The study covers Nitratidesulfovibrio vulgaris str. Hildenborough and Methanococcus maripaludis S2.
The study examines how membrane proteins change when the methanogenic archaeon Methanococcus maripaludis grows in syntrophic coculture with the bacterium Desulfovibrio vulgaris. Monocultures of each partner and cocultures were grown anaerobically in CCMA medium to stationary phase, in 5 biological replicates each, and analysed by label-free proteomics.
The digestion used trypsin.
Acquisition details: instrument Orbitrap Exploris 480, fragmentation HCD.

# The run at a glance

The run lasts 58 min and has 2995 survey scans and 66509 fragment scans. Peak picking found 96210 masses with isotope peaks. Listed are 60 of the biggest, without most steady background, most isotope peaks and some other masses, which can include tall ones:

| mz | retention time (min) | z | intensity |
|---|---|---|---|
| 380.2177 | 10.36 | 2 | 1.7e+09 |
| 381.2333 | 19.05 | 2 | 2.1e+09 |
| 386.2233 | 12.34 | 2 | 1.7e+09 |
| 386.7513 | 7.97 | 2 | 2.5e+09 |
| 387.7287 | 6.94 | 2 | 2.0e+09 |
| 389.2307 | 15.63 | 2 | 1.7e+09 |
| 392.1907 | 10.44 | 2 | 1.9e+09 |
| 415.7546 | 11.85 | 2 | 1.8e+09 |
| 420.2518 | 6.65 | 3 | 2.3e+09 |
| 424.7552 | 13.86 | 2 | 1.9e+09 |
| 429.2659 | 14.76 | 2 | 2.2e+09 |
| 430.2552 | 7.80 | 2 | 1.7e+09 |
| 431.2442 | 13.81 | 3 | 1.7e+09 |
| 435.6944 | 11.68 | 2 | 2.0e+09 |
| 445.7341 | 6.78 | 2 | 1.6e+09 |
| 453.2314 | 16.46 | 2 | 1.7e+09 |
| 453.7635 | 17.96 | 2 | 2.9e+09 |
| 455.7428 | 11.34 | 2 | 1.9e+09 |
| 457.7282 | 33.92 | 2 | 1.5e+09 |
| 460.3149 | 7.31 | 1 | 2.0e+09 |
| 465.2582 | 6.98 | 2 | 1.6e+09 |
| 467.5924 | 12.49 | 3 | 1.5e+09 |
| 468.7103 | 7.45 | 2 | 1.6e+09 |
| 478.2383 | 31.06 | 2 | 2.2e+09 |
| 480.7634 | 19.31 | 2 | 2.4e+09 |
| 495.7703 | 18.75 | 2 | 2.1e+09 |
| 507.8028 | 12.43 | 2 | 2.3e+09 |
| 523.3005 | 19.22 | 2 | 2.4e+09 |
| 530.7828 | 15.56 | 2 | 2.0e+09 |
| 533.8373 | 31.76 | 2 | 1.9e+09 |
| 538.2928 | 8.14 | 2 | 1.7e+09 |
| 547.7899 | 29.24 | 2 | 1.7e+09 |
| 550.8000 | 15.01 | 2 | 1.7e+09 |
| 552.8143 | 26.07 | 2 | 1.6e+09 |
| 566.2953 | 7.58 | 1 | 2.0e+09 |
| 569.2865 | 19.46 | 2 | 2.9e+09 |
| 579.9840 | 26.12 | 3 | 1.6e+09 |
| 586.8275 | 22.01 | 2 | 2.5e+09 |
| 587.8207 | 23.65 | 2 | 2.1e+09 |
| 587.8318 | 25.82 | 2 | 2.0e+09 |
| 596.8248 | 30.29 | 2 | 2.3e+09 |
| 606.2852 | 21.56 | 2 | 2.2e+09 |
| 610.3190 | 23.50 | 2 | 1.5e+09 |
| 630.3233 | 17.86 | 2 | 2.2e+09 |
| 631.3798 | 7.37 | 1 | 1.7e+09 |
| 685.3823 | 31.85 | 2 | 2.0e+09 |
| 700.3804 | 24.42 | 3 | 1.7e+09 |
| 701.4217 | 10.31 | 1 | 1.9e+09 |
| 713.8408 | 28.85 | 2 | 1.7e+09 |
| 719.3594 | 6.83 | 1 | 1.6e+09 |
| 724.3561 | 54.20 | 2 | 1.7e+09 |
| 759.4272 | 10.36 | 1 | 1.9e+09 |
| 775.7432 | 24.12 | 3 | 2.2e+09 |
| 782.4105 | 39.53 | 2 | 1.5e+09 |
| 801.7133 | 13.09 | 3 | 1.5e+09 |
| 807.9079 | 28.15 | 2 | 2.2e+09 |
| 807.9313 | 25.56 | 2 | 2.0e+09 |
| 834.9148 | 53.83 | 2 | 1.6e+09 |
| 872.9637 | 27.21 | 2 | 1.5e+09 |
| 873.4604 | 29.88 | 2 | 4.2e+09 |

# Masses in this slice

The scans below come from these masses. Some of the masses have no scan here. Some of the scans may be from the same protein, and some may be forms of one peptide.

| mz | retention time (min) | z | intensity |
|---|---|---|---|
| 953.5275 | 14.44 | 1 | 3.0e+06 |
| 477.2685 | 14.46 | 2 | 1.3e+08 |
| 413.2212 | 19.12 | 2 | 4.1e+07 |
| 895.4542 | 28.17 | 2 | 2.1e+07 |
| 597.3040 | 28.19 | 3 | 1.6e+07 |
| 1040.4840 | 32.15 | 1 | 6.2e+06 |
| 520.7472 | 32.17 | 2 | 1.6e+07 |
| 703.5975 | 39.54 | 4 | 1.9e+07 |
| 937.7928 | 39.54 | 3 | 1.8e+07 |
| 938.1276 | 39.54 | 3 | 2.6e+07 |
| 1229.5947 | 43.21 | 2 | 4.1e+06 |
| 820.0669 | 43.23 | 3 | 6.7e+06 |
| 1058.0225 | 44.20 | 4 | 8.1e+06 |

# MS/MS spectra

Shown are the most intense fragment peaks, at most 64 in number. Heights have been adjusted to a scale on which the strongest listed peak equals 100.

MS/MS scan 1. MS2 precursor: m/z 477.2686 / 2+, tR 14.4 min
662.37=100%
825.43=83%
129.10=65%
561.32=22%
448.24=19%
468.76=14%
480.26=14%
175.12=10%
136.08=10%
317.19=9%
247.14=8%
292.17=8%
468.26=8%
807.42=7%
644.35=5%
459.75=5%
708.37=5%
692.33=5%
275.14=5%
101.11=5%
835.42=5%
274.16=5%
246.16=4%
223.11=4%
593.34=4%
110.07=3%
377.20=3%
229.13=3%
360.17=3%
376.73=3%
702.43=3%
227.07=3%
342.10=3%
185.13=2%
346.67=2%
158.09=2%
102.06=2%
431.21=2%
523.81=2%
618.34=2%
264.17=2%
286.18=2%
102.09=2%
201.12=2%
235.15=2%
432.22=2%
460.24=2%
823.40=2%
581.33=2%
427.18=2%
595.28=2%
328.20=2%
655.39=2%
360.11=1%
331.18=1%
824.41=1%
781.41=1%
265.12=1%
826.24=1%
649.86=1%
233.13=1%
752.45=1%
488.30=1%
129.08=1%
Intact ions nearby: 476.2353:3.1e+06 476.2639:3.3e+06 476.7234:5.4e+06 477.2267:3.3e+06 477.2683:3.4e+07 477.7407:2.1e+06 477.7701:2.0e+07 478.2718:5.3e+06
Shortlist:
  KYTLAMAR - 99%
Annotation:
* 101.11 = a1
* 136.08 = immonium Y
* 158.09 = y1-NH3
* 175.12 = y1
* 185.13 = internal-LA
* 229.13 = y2-NH3
* 246.16 = y2
* 264.17 = a2
* 265.12 = internal-YT
* 274.16 = b2-H2O
* 275.14 = b2-NH3
* 286.18 = internal-TLA
* 292.17 = b2
* 360.17 = y3-NH3
* 377.20 = y3
* 431.21 = y4-NH3
* 448.24 = y4
* 468.26 = precursor-H2O++
* 468.76 = precursor-NH3++
* 561.32 = y5
* 644.35 = y6-H2O
* 662.37 = y6
* 708.37 = b6
* 807.42 = y7-H2O
* 825.43 = y7
Looks chimeric with: EDDLYAAR [z=2] - y3 317.19, b3 360.11, y4 480.26, y7 823.40

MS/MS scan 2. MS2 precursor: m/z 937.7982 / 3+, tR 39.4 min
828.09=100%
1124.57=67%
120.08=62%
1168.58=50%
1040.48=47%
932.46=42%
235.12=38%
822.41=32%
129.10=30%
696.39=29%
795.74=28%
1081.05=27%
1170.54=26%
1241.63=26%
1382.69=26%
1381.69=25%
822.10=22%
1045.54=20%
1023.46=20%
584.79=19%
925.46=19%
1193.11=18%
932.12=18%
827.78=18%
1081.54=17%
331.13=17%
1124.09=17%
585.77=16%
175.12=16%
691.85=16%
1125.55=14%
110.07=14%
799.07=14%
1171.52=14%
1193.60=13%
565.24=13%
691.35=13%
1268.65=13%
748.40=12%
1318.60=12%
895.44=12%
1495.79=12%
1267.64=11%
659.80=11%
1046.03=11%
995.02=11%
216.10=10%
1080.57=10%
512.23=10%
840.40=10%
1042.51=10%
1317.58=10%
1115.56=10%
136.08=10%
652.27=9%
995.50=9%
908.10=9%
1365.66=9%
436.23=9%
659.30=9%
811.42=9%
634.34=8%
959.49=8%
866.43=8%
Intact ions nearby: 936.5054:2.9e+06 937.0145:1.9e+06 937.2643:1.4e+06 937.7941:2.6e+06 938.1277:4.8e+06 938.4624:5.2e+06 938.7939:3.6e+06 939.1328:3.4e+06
Shortlist:
  TNDPHSATAQFFINVKDNDFLNFR - 99%
Annotation:
* 110.07 = immonium H
* 120.08 = immonium F
* 175.12 = y1
* 216.10 = b2
* 331.13 = b3
* 436.23 = y3
* 512.23 = b10++
* 565.24 = b5
* 584.79 = y9++
* 585.77 = b11++
* 652.27 = b6
* 659.30 = b12++
* 659.80 = b12++ iso1
* 691.35 = y11++
* 691.85 = y11++ iso1
* 696.39 = y5
* 811.42 = y6
* 925.46 = y7
* 932.12 = precursor-NH3+++
* 932.46 = precursor-NH3+++ iso1
* 1023.46 = b10
* 1040.48 = y8
* 1115.56 = y19-NH3++
* 1168.58 = y9
* 1267.64 = y10
* 1268.65 = y10 iso1
* 1381.69 = y11
* 1382.69 = y11 iso1

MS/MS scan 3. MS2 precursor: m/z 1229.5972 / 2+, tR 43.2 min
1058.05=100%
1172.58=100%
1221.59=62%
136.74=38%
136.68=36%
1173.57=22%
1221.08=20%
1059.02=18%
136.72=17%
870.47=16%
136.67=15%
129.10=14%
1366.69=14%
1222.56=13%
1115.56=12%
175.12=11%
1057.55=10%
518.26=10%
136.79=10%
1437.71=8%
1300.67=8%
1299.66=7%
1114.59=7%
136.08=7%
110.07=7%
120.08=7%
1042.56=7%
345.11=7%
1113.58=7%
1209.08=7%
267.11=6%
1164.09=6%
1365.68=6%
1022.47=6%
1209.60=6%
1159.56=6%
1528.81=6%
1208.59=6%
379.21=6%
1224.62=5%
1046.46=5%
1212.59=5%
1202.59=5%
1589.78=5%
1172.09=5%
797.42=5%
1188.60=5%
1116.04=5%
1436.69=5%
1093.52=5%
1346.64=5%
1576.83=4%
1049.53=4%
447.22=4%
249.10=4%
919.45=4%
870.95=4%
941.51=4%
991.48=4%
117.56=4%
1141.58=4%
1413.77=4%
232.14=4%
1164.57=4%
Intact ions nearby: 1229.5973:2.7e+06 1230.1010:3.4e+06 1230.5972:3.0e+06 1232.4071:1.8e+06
Shortlist:
  DNDFLNFRAPAGQGWGYAVFGR - 90%
Annotation:
* 120.08 = immonium F
* 136.08 = immonium Y
* 175.12 = y1
* 232.14 = y2
* 345.11 = b3
* 379.21 = y3
* 1022.47 = b8
* 1057.55 = y19++
* 1093.52 = b9
* 1172.09 = y21++
* 1221.08 = precursor-NH3++
* 1365.68 = y13
* 1436.69 = y14

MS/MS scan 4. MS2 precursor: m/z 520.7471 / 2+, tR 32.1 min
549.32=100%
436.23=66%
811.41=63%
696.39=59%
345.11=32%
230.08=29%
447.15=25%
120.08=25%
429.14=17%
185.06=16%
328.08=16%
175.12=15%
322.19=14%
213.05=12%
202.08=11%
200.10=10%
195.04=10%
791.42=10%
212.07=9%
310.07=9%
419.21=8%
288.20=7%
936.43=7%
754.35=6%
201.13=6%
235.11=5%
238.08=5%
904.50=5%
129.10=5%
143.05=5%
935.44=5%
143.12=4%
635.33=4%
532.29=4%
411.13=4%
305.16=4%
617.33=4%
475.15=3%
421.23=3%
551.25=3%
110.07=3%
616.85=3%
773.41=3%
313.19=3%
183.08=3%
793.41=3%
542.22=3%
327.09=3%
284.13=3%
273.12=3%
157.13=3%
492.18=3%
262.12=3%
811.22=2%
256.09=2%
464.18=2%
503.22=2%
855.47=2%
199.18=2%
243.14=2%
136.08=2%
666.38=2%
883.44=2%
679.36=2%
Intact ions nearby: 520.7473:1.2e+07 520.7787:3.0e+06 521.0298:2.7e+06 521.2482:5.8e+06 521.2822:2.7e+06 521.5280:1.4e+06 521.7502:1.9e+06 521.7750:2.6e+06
Relative to scan 2, the neutral mass is about 1770.89 Da lighter. Shared peaks include that scan's y1, y3, y5 and y6.
Shortlist:
  DNDFLNFR - 99%
Annotation:
* 120.08 = immonium F
* 175.12 = y1
* 202.08 = a2
* 212.07 = b2-H2O
* 213.05 = b2-NH3
* 230.08 = b2
* 262.12 = internal-NF
* 305.16 = y2-NH3
* 322.19 = y2
* 327.09 = b3-H2O
* 328.08 = b3-NH3
* 345.11 = b3
* 419.21 = y3-NH3
* 436.23 = y3
* 464.18 = a4
* 475.15 = b4-NH3
* 492.18 = b4
* 532.29 = y4-NH3
* 549.32 = y4
* 679.36 = y5-NH3
* 696.39 = y5
* 793.41 = y6-H2O
* 811.41 = y6

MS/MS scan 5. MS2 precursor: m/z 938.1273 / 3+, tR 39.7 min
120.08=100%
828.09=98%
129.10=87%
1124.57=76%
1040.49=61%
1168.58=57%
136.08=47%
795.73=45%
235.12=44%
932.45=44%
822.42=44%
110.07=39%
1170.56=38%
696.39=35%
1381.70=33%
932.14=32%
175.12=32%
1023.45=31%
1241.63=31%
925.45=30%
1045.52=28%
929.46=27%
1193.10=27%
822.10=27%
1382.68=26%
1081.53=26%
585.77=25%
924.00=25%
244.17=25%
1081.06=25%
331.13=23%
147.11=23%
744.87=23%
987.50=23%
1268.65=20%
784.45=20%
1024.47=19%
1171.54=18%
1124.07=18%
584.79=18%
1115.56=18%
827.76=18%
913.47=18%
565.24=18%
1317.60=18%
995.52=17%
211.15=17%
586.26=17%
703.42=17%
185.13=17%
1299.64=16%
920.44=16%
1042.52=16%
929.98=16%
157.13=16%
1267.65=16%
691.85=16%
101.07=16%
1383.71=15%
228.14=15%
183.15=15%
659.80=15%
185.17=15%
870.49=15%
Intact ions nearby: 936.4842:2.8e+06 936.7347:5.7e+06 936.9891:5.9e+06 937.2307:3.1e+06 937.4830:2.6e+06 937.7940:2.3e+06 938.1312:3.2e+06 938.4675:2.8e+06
Compared with scan 2, this peptide measures about 0.99 Da heavier. Shared peaks include scan 2's b11++, y1, y5, y7, y8, y9, y9++ and y10. Shifted by that mass, divided by the ion's charge: scan 2's y11 to 1382.68, y11++ to 691.85.
Shortlist:
  TNDPHSATAQFFIN[Deamidated]VKDNDFLNFR - 80%
  TNDPHSATAQFFINVKDNDFLNFR at M+1 - 5%
Either deamidation, or the instrument picked a heavier isotope.
Annotation under the best match:
* 101.07 = immonium Q
* 110.07 = immonium H
* 120.08 = immonium F
* 175.12 = y1
* 228.14 = internal-LN
* 235.12 = internal-PH
* 331.13 = b3
* 565.24 = b5
* 584.79 = y9++
* 585.77 = b11++
* 691.85 = y11++
* 696.39 = y5
* 925.45 = y7
* 932.14 = precursor-H2O+++
* 932.45 = precursor-NH3+++
* 1023.45 = b10
* 1040.49 = y8
* 1045.52 = y17++
* 1081.06 = y18++
* 1115.56 = y19-H2O++
* 1124.57 = y19++
* 1168.58 = y9
* 1193.10 = y20++
* 1241.63 = y21++
* 1267.65 = y10
* 1268.65 = y10 iso1
* 1317.60 = b12
* 1382.68 = y11

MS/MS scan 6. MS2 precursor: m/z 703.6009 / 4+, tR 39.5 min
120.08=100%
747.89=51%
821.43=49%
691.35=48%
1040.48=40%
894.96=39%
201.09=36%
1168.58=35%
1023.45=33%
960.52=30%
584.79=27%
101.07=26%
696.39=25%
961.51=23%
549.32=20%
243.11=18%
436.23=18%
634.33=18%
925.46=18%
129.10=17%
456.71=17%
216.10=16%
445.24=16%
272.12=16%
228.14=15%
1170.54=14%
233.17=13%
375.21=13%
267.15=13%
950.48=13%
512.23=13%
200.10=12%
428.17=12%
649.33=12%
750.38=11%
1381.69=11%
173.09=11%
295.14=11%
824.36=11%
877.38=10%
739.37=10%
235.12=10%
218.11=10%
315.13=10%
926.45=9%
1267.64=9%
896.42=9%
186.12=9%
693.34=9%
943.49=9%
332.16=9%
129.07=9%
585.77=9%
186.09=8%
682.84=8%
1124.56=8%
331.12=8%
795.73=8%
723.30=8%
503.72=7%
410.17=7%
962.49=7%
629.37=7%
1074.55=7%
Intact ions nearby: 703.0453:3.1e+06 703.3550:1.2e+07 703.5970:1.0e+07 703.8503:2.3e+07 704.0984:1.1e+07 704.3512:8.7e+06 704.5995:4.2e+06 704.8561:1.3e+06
The same neutral mass as scan 2, at another charge and at about the same time. The peaks in common include scan 2's y5, y7, y8, y9, y9++, y10, y11 and y11++.
Shortlist:
  TNDPHSATAQFFINVKDNDFLNFR - 99%
Annotation:
* 101.07 = immonium Q
* 120.08 = immonium F
* 173.09 = internal-AT
* 200.10 = internal-AQ
* 216.10 = b2
* 228.14 = internal-IN
* 235.12 = internal-PH
* 267.15 = internal-FF-CO
* 295.14 = internal-FF
* 331.12 = b3
* 375.21 = internal-FIN
* 410.17 = b4-H2O
* 428.17 = b4
* 436.23 = y3
* 503.72 = b10-NH3++
* 512.23 = b10++
* 549.32 = y4
* 584.79 = y9++
* 585.77 = b11++
* 634.33 = y10++
* 682.84 = y11-NH3++
* 691.35 = y11++
* 696.39 = y5
* 723.30 = b7
* 739.37 = y12-NH3++
* 747.89 = y12++
* 821.43 = y13++
* 824.36 = b8
* 877.38 = b9-H2O
* 894.96 = y14++
* 925.46 = y7
* 950.48 = y15-NH3++
* 1023.45 = b10
* 1040.48 = y8
* 1168.58 = y9
* 1267.64 = y10
* 1381.69 = y11
Looks chimeric with: AEASSPLTGFLGGQA [z=2] - b2 201.09, y2 218.11, b3 272.12, y5 445.24, y7 649.33, y8 750.38, y10 960.52, b11 1074.55

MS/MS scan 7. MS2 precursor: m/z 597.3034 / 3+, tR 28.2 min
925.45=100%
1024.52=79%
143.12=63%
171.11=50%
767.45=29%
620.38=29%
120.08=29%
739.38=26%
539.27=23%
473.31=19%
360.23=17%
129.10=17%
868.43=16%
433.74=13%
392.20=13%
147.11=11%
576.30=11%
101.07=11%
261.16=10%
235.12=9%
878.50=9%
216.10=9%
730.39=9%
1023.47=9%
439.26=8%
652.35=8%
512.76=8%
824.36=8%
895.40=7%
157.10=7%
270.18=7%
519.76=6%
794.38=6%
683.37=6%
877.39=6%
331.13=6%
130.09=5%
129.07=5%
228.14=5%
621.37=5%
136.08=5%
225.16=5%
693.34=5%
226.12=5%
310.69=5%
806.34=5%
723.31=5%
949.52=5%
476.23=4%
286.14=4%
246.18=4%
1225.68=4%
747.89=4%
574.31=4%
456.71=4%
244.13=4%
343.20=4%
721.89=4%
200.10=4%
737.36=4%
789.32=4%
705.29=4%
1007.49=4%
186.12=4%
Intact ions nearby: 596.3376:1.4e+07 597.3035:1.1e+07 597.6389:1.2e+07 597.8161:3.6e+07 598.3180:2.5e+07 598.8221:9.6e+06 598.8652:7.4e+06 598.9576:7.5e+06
Compared with scan 2, the neutral mass is about 1021.48 Da lighter. Shared peaks include that scan's b2, b3 and b10.
Shortlist:
  TNDPHSATAQFFINVK - 99%
Annotation:
* 101.07 = immonium Q
* 120.08 = immonium F
* 129.10 = y1-H2O
* 130.09 = y1-NH3
* 147.11 = y1
* 216.10 = b2
* 226.12 = internal-ATA-H2O
* 244.13 = internal-ATA
* 246.18 = y2
* 310.69 = y5++
* 331.13 = b3
* 343.20 = y3-NH3
* 360.23 = y3
* 473.31 = y4
* 620.38 = y5
* 705.29 = b7-H2O
* 721.89 = y13-NH3++
* 723.31 = b7
* 730.39 = y13++
* 767.45 = y6
* 806.34 = b8-H2O
* 824.36 = b8
* 877.39 = b9-H2O
* 878.50 = y7-NH3
* 895.40 = b9
* 949.52 = y8-NH3
* 1023.47 = b10
* 1225.68 = y11

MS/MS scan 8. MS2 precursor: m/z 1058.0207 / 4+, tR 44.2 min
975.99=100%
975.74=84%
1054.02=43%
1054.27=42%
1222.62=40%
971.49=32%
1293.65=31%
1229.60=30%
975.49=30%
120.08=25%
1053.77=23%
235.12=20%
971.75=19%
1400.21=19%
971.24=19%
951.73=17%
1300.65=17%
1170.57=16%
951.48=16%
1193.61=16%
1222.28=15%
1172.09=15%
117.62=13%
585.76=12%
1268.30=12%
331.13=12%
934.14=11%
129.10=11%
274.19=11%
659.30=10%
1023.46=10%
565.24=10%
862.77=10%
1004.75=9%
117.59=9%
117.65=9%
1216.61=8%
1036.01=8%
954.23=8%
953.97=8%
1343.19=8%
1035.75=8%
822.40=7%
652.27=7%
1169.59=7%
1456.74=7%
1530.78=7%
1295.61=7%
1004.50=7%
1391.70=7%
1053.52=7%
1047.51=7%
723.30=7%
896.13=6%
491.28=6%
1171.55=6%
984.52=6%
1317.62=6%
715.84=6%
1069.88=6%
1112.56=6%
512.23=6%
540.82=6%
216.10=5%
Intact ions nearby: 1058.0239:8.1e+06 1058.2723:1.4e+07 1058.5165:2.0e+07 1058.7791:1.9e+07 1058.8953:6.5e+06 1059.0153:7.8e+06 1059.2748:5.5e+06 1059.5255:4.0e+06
Relative to scan 6, the neutral mass is about 1417.68 Da heavier. Recurring here: scan 6's b2, b3, b7, b10, b10++ and b11++. Shifted by that mass, divided by the ion's charge: scan 6's y9++ to 1293.65 (y23++ here), y10++ to 1343.19 (y24++ here), y11++ to 1400.21 (y25++ here), y12++ to 1456.74 (y26++ here).
Shortlist:
  TNDPHSATAQFFINVKDNDFLNFRAPAGQGWGYAVFGR - 90%
Annotation:
* 120.08 = immonium F
* 216.10 = b2
* 331.13 = b3
* 512.23 = b10++
* 565.24 = b5
* 585.76 = b11++
* 652.27 = b6
* 659.30 = b12++
* 715.84 = b13++
* 723.30 = b7
* 822.40 = b15++
* 862.77 = y23+++
* 971.49 = y26+++
* 975.49 = y18-NH3++
* 1023.46 = b10
* 1053.52 = precursor-H2O++++
* 1053.77 = precursor-NH3++++
* 1054.02 = precursor-NH3++++ iso1
* 1054.27 = precursor-NH3++++ iso2
* 1169.59 = y31+++
* 1172.09 = y21++
* 1222.28 = y33+++
* 1222.62 = y33+++ iso1
* 1229.60 = y22++
* 1293.65 = y23++
* 1317.62 = b12
* 1343.19 = y24++
* 1391.70 = y25-NH3++
* 1400.21 = y25++
* 1456.74 = y26++

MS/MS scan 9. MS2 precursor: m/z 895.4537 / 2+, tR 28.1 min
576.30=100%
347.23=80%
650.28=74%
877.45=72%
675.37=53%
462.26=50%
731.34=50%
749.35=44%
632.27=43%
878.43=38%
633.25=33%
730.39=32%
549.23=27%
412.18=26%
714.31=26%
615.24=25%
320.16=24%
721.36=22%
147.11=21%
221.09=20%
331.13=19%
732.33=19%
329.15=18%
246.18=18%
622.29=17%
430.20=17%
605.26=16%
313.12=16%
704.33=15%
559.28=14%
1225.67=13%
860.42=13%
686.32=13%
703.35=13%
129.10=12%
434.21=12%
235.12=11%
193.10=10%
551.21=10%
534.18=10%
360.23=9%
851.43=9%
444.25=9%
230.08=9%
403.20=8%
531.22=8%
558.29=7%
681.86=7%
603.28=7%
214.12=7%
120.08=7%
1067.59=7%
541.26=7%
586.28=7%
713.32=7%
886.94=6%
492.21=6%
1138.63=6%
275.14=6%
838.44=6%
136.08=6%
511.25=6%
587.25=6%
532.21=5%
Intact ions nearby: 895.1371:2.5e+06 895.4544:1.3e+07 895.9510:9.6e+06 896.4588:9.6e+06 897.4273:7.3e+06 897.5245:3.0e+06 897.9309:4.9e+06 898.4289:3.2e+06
The same neutral mass as scan 7, at another charge and at about the same time. The peaks in common include that scan's b3, y1, y2, y3, y11 and y13++.
Shortlist:
  TNDPHSATAQFFINVK - 99%
Annotation:
* 120.08 = immonium F
* 129.10 = y1-H2O
* 147.11 = y1
* 246.18 = y2
* 313.12 = b3-H2O
* 331.13 = b3
* 360.23 = y3
* 681.86 = y12++
* 730.39 = y13++
* 886.94 = precursor-NH3++
* 1067.59 = y9
* 1138.63 = y10
* 1225.67 = y11

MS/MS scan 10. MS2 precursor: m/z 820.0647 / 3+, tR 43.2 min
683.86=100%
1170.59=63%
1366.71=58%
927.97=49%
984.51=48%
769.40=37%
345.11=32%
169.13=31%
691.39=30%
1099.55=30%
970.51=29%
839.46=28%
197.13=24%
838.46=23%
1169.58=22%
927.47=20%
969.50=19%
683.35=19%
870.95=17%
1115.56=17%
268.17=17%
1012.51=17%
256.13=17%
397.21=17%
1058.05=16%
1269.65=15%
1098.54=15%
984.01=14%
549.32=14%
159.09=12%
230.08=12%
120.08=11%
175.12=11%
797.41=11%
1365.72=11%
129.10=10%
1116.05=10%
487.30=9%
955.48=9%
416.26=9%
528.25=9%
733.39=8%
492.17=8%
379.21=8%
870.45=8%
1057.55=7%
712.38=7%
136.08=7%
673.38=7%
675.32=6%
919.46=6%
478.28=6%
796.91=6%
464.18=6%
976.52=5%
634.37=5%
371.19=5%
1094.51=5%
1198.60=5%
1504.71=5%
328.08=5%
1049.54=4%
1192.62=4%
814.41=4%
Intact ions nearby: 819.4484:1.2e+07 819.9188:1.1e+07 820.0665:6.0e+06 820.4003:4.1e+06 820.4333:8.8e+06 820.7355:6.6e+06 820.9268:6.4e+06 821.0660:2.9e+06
The same neutral mass as scan 3, at another charge and at about the same time. The peaks in common include scan 3's b3, y1, y3 and y19++.
Shortlist:
  DNDFLNFRAPAGQGWGYAVFGR - 99%
Annotation:
* 120.08 = immonium F
* 136.08 = immonium Y
* 159.09 = immonium W
* 175.12 = y1
* 230.08 = b2
* 328.08 = b3-NH3
* 345.11 = b3
* 379.21 = y3
* 464.18 = a4
* 478.28 = y4
* 492.17 = b4
* 549.32 = y5
* 712.38 = y6
* 769.40 = y7
* 796.91 = y15++
* 797.41 = y15++ iso1
* 870.45 = y16++
* 927.47 = y17++
* 955.48 = y8
* 984.01 = y18++
* 1012.51 = y9
* 1057.55 = y19++
* 1058.05 = y19++ iso1
Looks chimeric with: SSVPVAEMFGFAGAIR [z=2] - b4 371.19, y4 416.26, y5 487.30, y6 634.37, y7 691.39, y8 838.46, y9 969.50, y10 1098.54, y11 1169.58

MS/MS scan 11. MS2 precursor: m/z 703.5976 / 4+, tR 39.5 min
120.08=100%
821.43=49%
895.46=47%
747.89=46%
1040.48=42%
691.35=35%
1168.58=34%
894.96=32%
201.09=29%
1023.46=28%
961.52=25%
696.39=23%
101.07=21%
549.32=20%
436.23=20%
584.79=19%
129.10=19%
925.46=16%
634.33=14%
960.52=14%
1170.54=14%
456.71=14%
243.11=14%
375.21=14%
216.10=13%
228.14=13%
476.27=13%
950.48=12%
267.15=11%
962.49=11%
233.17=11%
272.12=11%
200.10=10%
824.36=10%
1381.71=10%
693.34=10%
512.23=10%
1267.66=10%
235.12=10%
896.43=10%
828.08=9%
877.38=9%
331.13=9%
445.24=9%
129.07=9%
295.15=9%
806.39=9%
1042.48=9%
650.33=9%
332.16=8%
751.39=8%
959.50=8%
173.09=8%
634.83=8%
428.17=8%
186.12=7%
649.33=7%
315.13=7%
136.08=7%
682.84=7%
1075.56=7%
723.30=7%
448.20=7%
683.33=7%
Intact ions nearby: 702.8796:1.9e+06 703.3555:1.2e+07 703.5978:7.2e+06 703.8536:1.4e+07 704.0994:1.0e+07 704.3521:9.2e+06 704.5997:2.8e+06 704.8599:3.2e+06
The same neutral mass as scan 2, at another charge and at about the same time. Recurring here: scan 2's y5, y7, y8, y9, y9++, y10, y11 and y11++.
Shortlist:
  TNDPHSATAQFFINVKDNDFLNFR - 99%
Annotation:
* 101.07 = immonium Q
* 120.08 = immonium F
* 173.09 = internal-AT
* 200.10 = internal-AQ
* 216.10 = b2
* 228.14 = internal-IN
* 235.12 = internal-PH
* 267.15 = internal-FF-CO
* 295.15 = internal-FF
* 331.13 = b3
* 375.21 = internal-FIN
* 436.23 = y3
* 448.20 = b9++
* 512.23 = b10++
* 549.32 = y4
* 584.79 = y9++
* 634.33 = y10++
* 682.84 = y11-NH3++
* 691.35 = y11++
* 696.39 = y5
* 723.30 = b7
* 747.89 = y12++
* 821.43 = y13++
* 824.36 = b8
* 877.38 = b9-H2O
* 894.96 = y14++
* 895.46 = y14++ iso1
* 925.46 = y7
* 950.48 = y15-NH3++
* 1023.46 = b10
* 1040.48 = y8
* 1168.58 = y9
* 1267.66 = y10
* 1381.71 = y11
Looks chimeric with: AEASSPLTGFLGGQA [z=2] - b2 201.09, b3 272.12, y5 445.24, y7 649.33, y10 960.52

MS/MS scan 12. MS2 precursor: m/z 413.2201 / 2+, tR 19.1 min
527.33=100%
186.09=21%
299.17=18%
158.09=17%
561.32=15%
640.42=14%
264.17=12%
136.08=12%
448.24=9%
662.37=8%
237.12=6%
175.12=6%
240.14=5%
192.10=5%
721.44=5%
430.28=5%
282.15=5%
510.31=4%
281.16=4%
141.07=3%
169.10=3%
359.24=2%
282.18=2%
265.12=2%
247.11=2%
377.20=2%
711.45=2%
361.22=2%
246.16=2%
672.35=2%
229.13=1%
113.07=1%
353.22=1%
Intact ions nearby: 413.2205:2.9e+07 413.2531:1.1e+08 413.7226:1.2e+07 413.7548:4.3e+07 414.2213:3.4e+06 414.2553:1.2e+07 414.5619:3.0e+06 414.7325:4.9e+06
Compared with scan 1, this peptide measures about 128.10 Da lighter. The peaks in common include scan 1's y1, y2, y3, y4, y5 and y6.
Shortlist:
  YTLAMAR - 99%
Annotation:
* 136.08 = immonium Y
* 158.09 = y1-NH3
* 175.12 = y1
* 229.13 = y2-NH3
* 237.12 = a2
* 246.16 = y2
* 247.11 = b2-H2O
* 265.12 = b2
* 281.16 = y5++
* 377.20 = y3
* 448.24 = y4
* 561.32 = y5
* 662.37 = y6
Looks chimeric with: NALPALAR [z=2] - b2 186.09, b3 299.17, y3 359.24, y4 430.28, y5 527.33, y6 640.42, y7 711.45

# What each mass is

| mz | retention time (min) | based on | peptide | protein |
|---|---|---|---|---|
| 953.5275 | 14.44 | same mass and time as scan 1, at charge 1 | KYTLAMAR | ppiB-2 |
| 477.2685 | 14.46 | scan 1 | KYTLAMAR | ppiB-2 |
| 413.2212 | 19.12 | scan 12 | YTLAMAR | ppiB-2 |
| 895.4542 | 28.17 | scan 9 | TNDPHSATAQFFINVK | ppiB-2 |
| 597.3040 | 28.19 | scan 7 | TNDPHSATAQFFINVK | ppiB-2 |
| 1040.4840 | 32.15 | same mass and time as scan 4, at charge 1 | DNDFLNFR | ppiB-2 |
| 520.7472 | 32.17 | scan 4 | DNDFLNFR | ppiB-2 |
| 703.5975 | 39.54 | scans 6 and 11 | TNDPHSATAQFFINVKDNDFLNFR | ppiB-2 |
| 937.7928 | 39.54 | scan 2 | TNDPHSATAQFFINVKDNDFLNFR | ppiB-2 |
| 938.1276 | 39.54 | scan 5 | TNDPHSATAQFFIN[Deamidated]VKDNDFLNFR (uncertain) | ppiB-2 |
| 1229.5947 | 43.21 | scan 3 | DNDFLNFRAPAGQGWGYAVFGR | ppiB-2 |
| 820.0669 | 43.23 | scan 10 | DNDFLNFRAPAGQGWGYAVFGR | ppiB-2 |
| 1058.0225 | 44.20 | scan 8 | TNDPHSATAQFFINVKDNDFLNFRAPAGQGWGYAVFGR | ppiB-2 |

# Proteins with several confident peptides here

- Scans 1, 2, 3, 4, 5, 6, 7, 8, 9, 10, 11 and 12: 7 peptides of Peptidyl-prolyl cis-trans isomerase (ppiB-2, Q72AW7, Nitratidesulfovibrio vulgaris). These scans cover residues 80-125 of its 164 residues.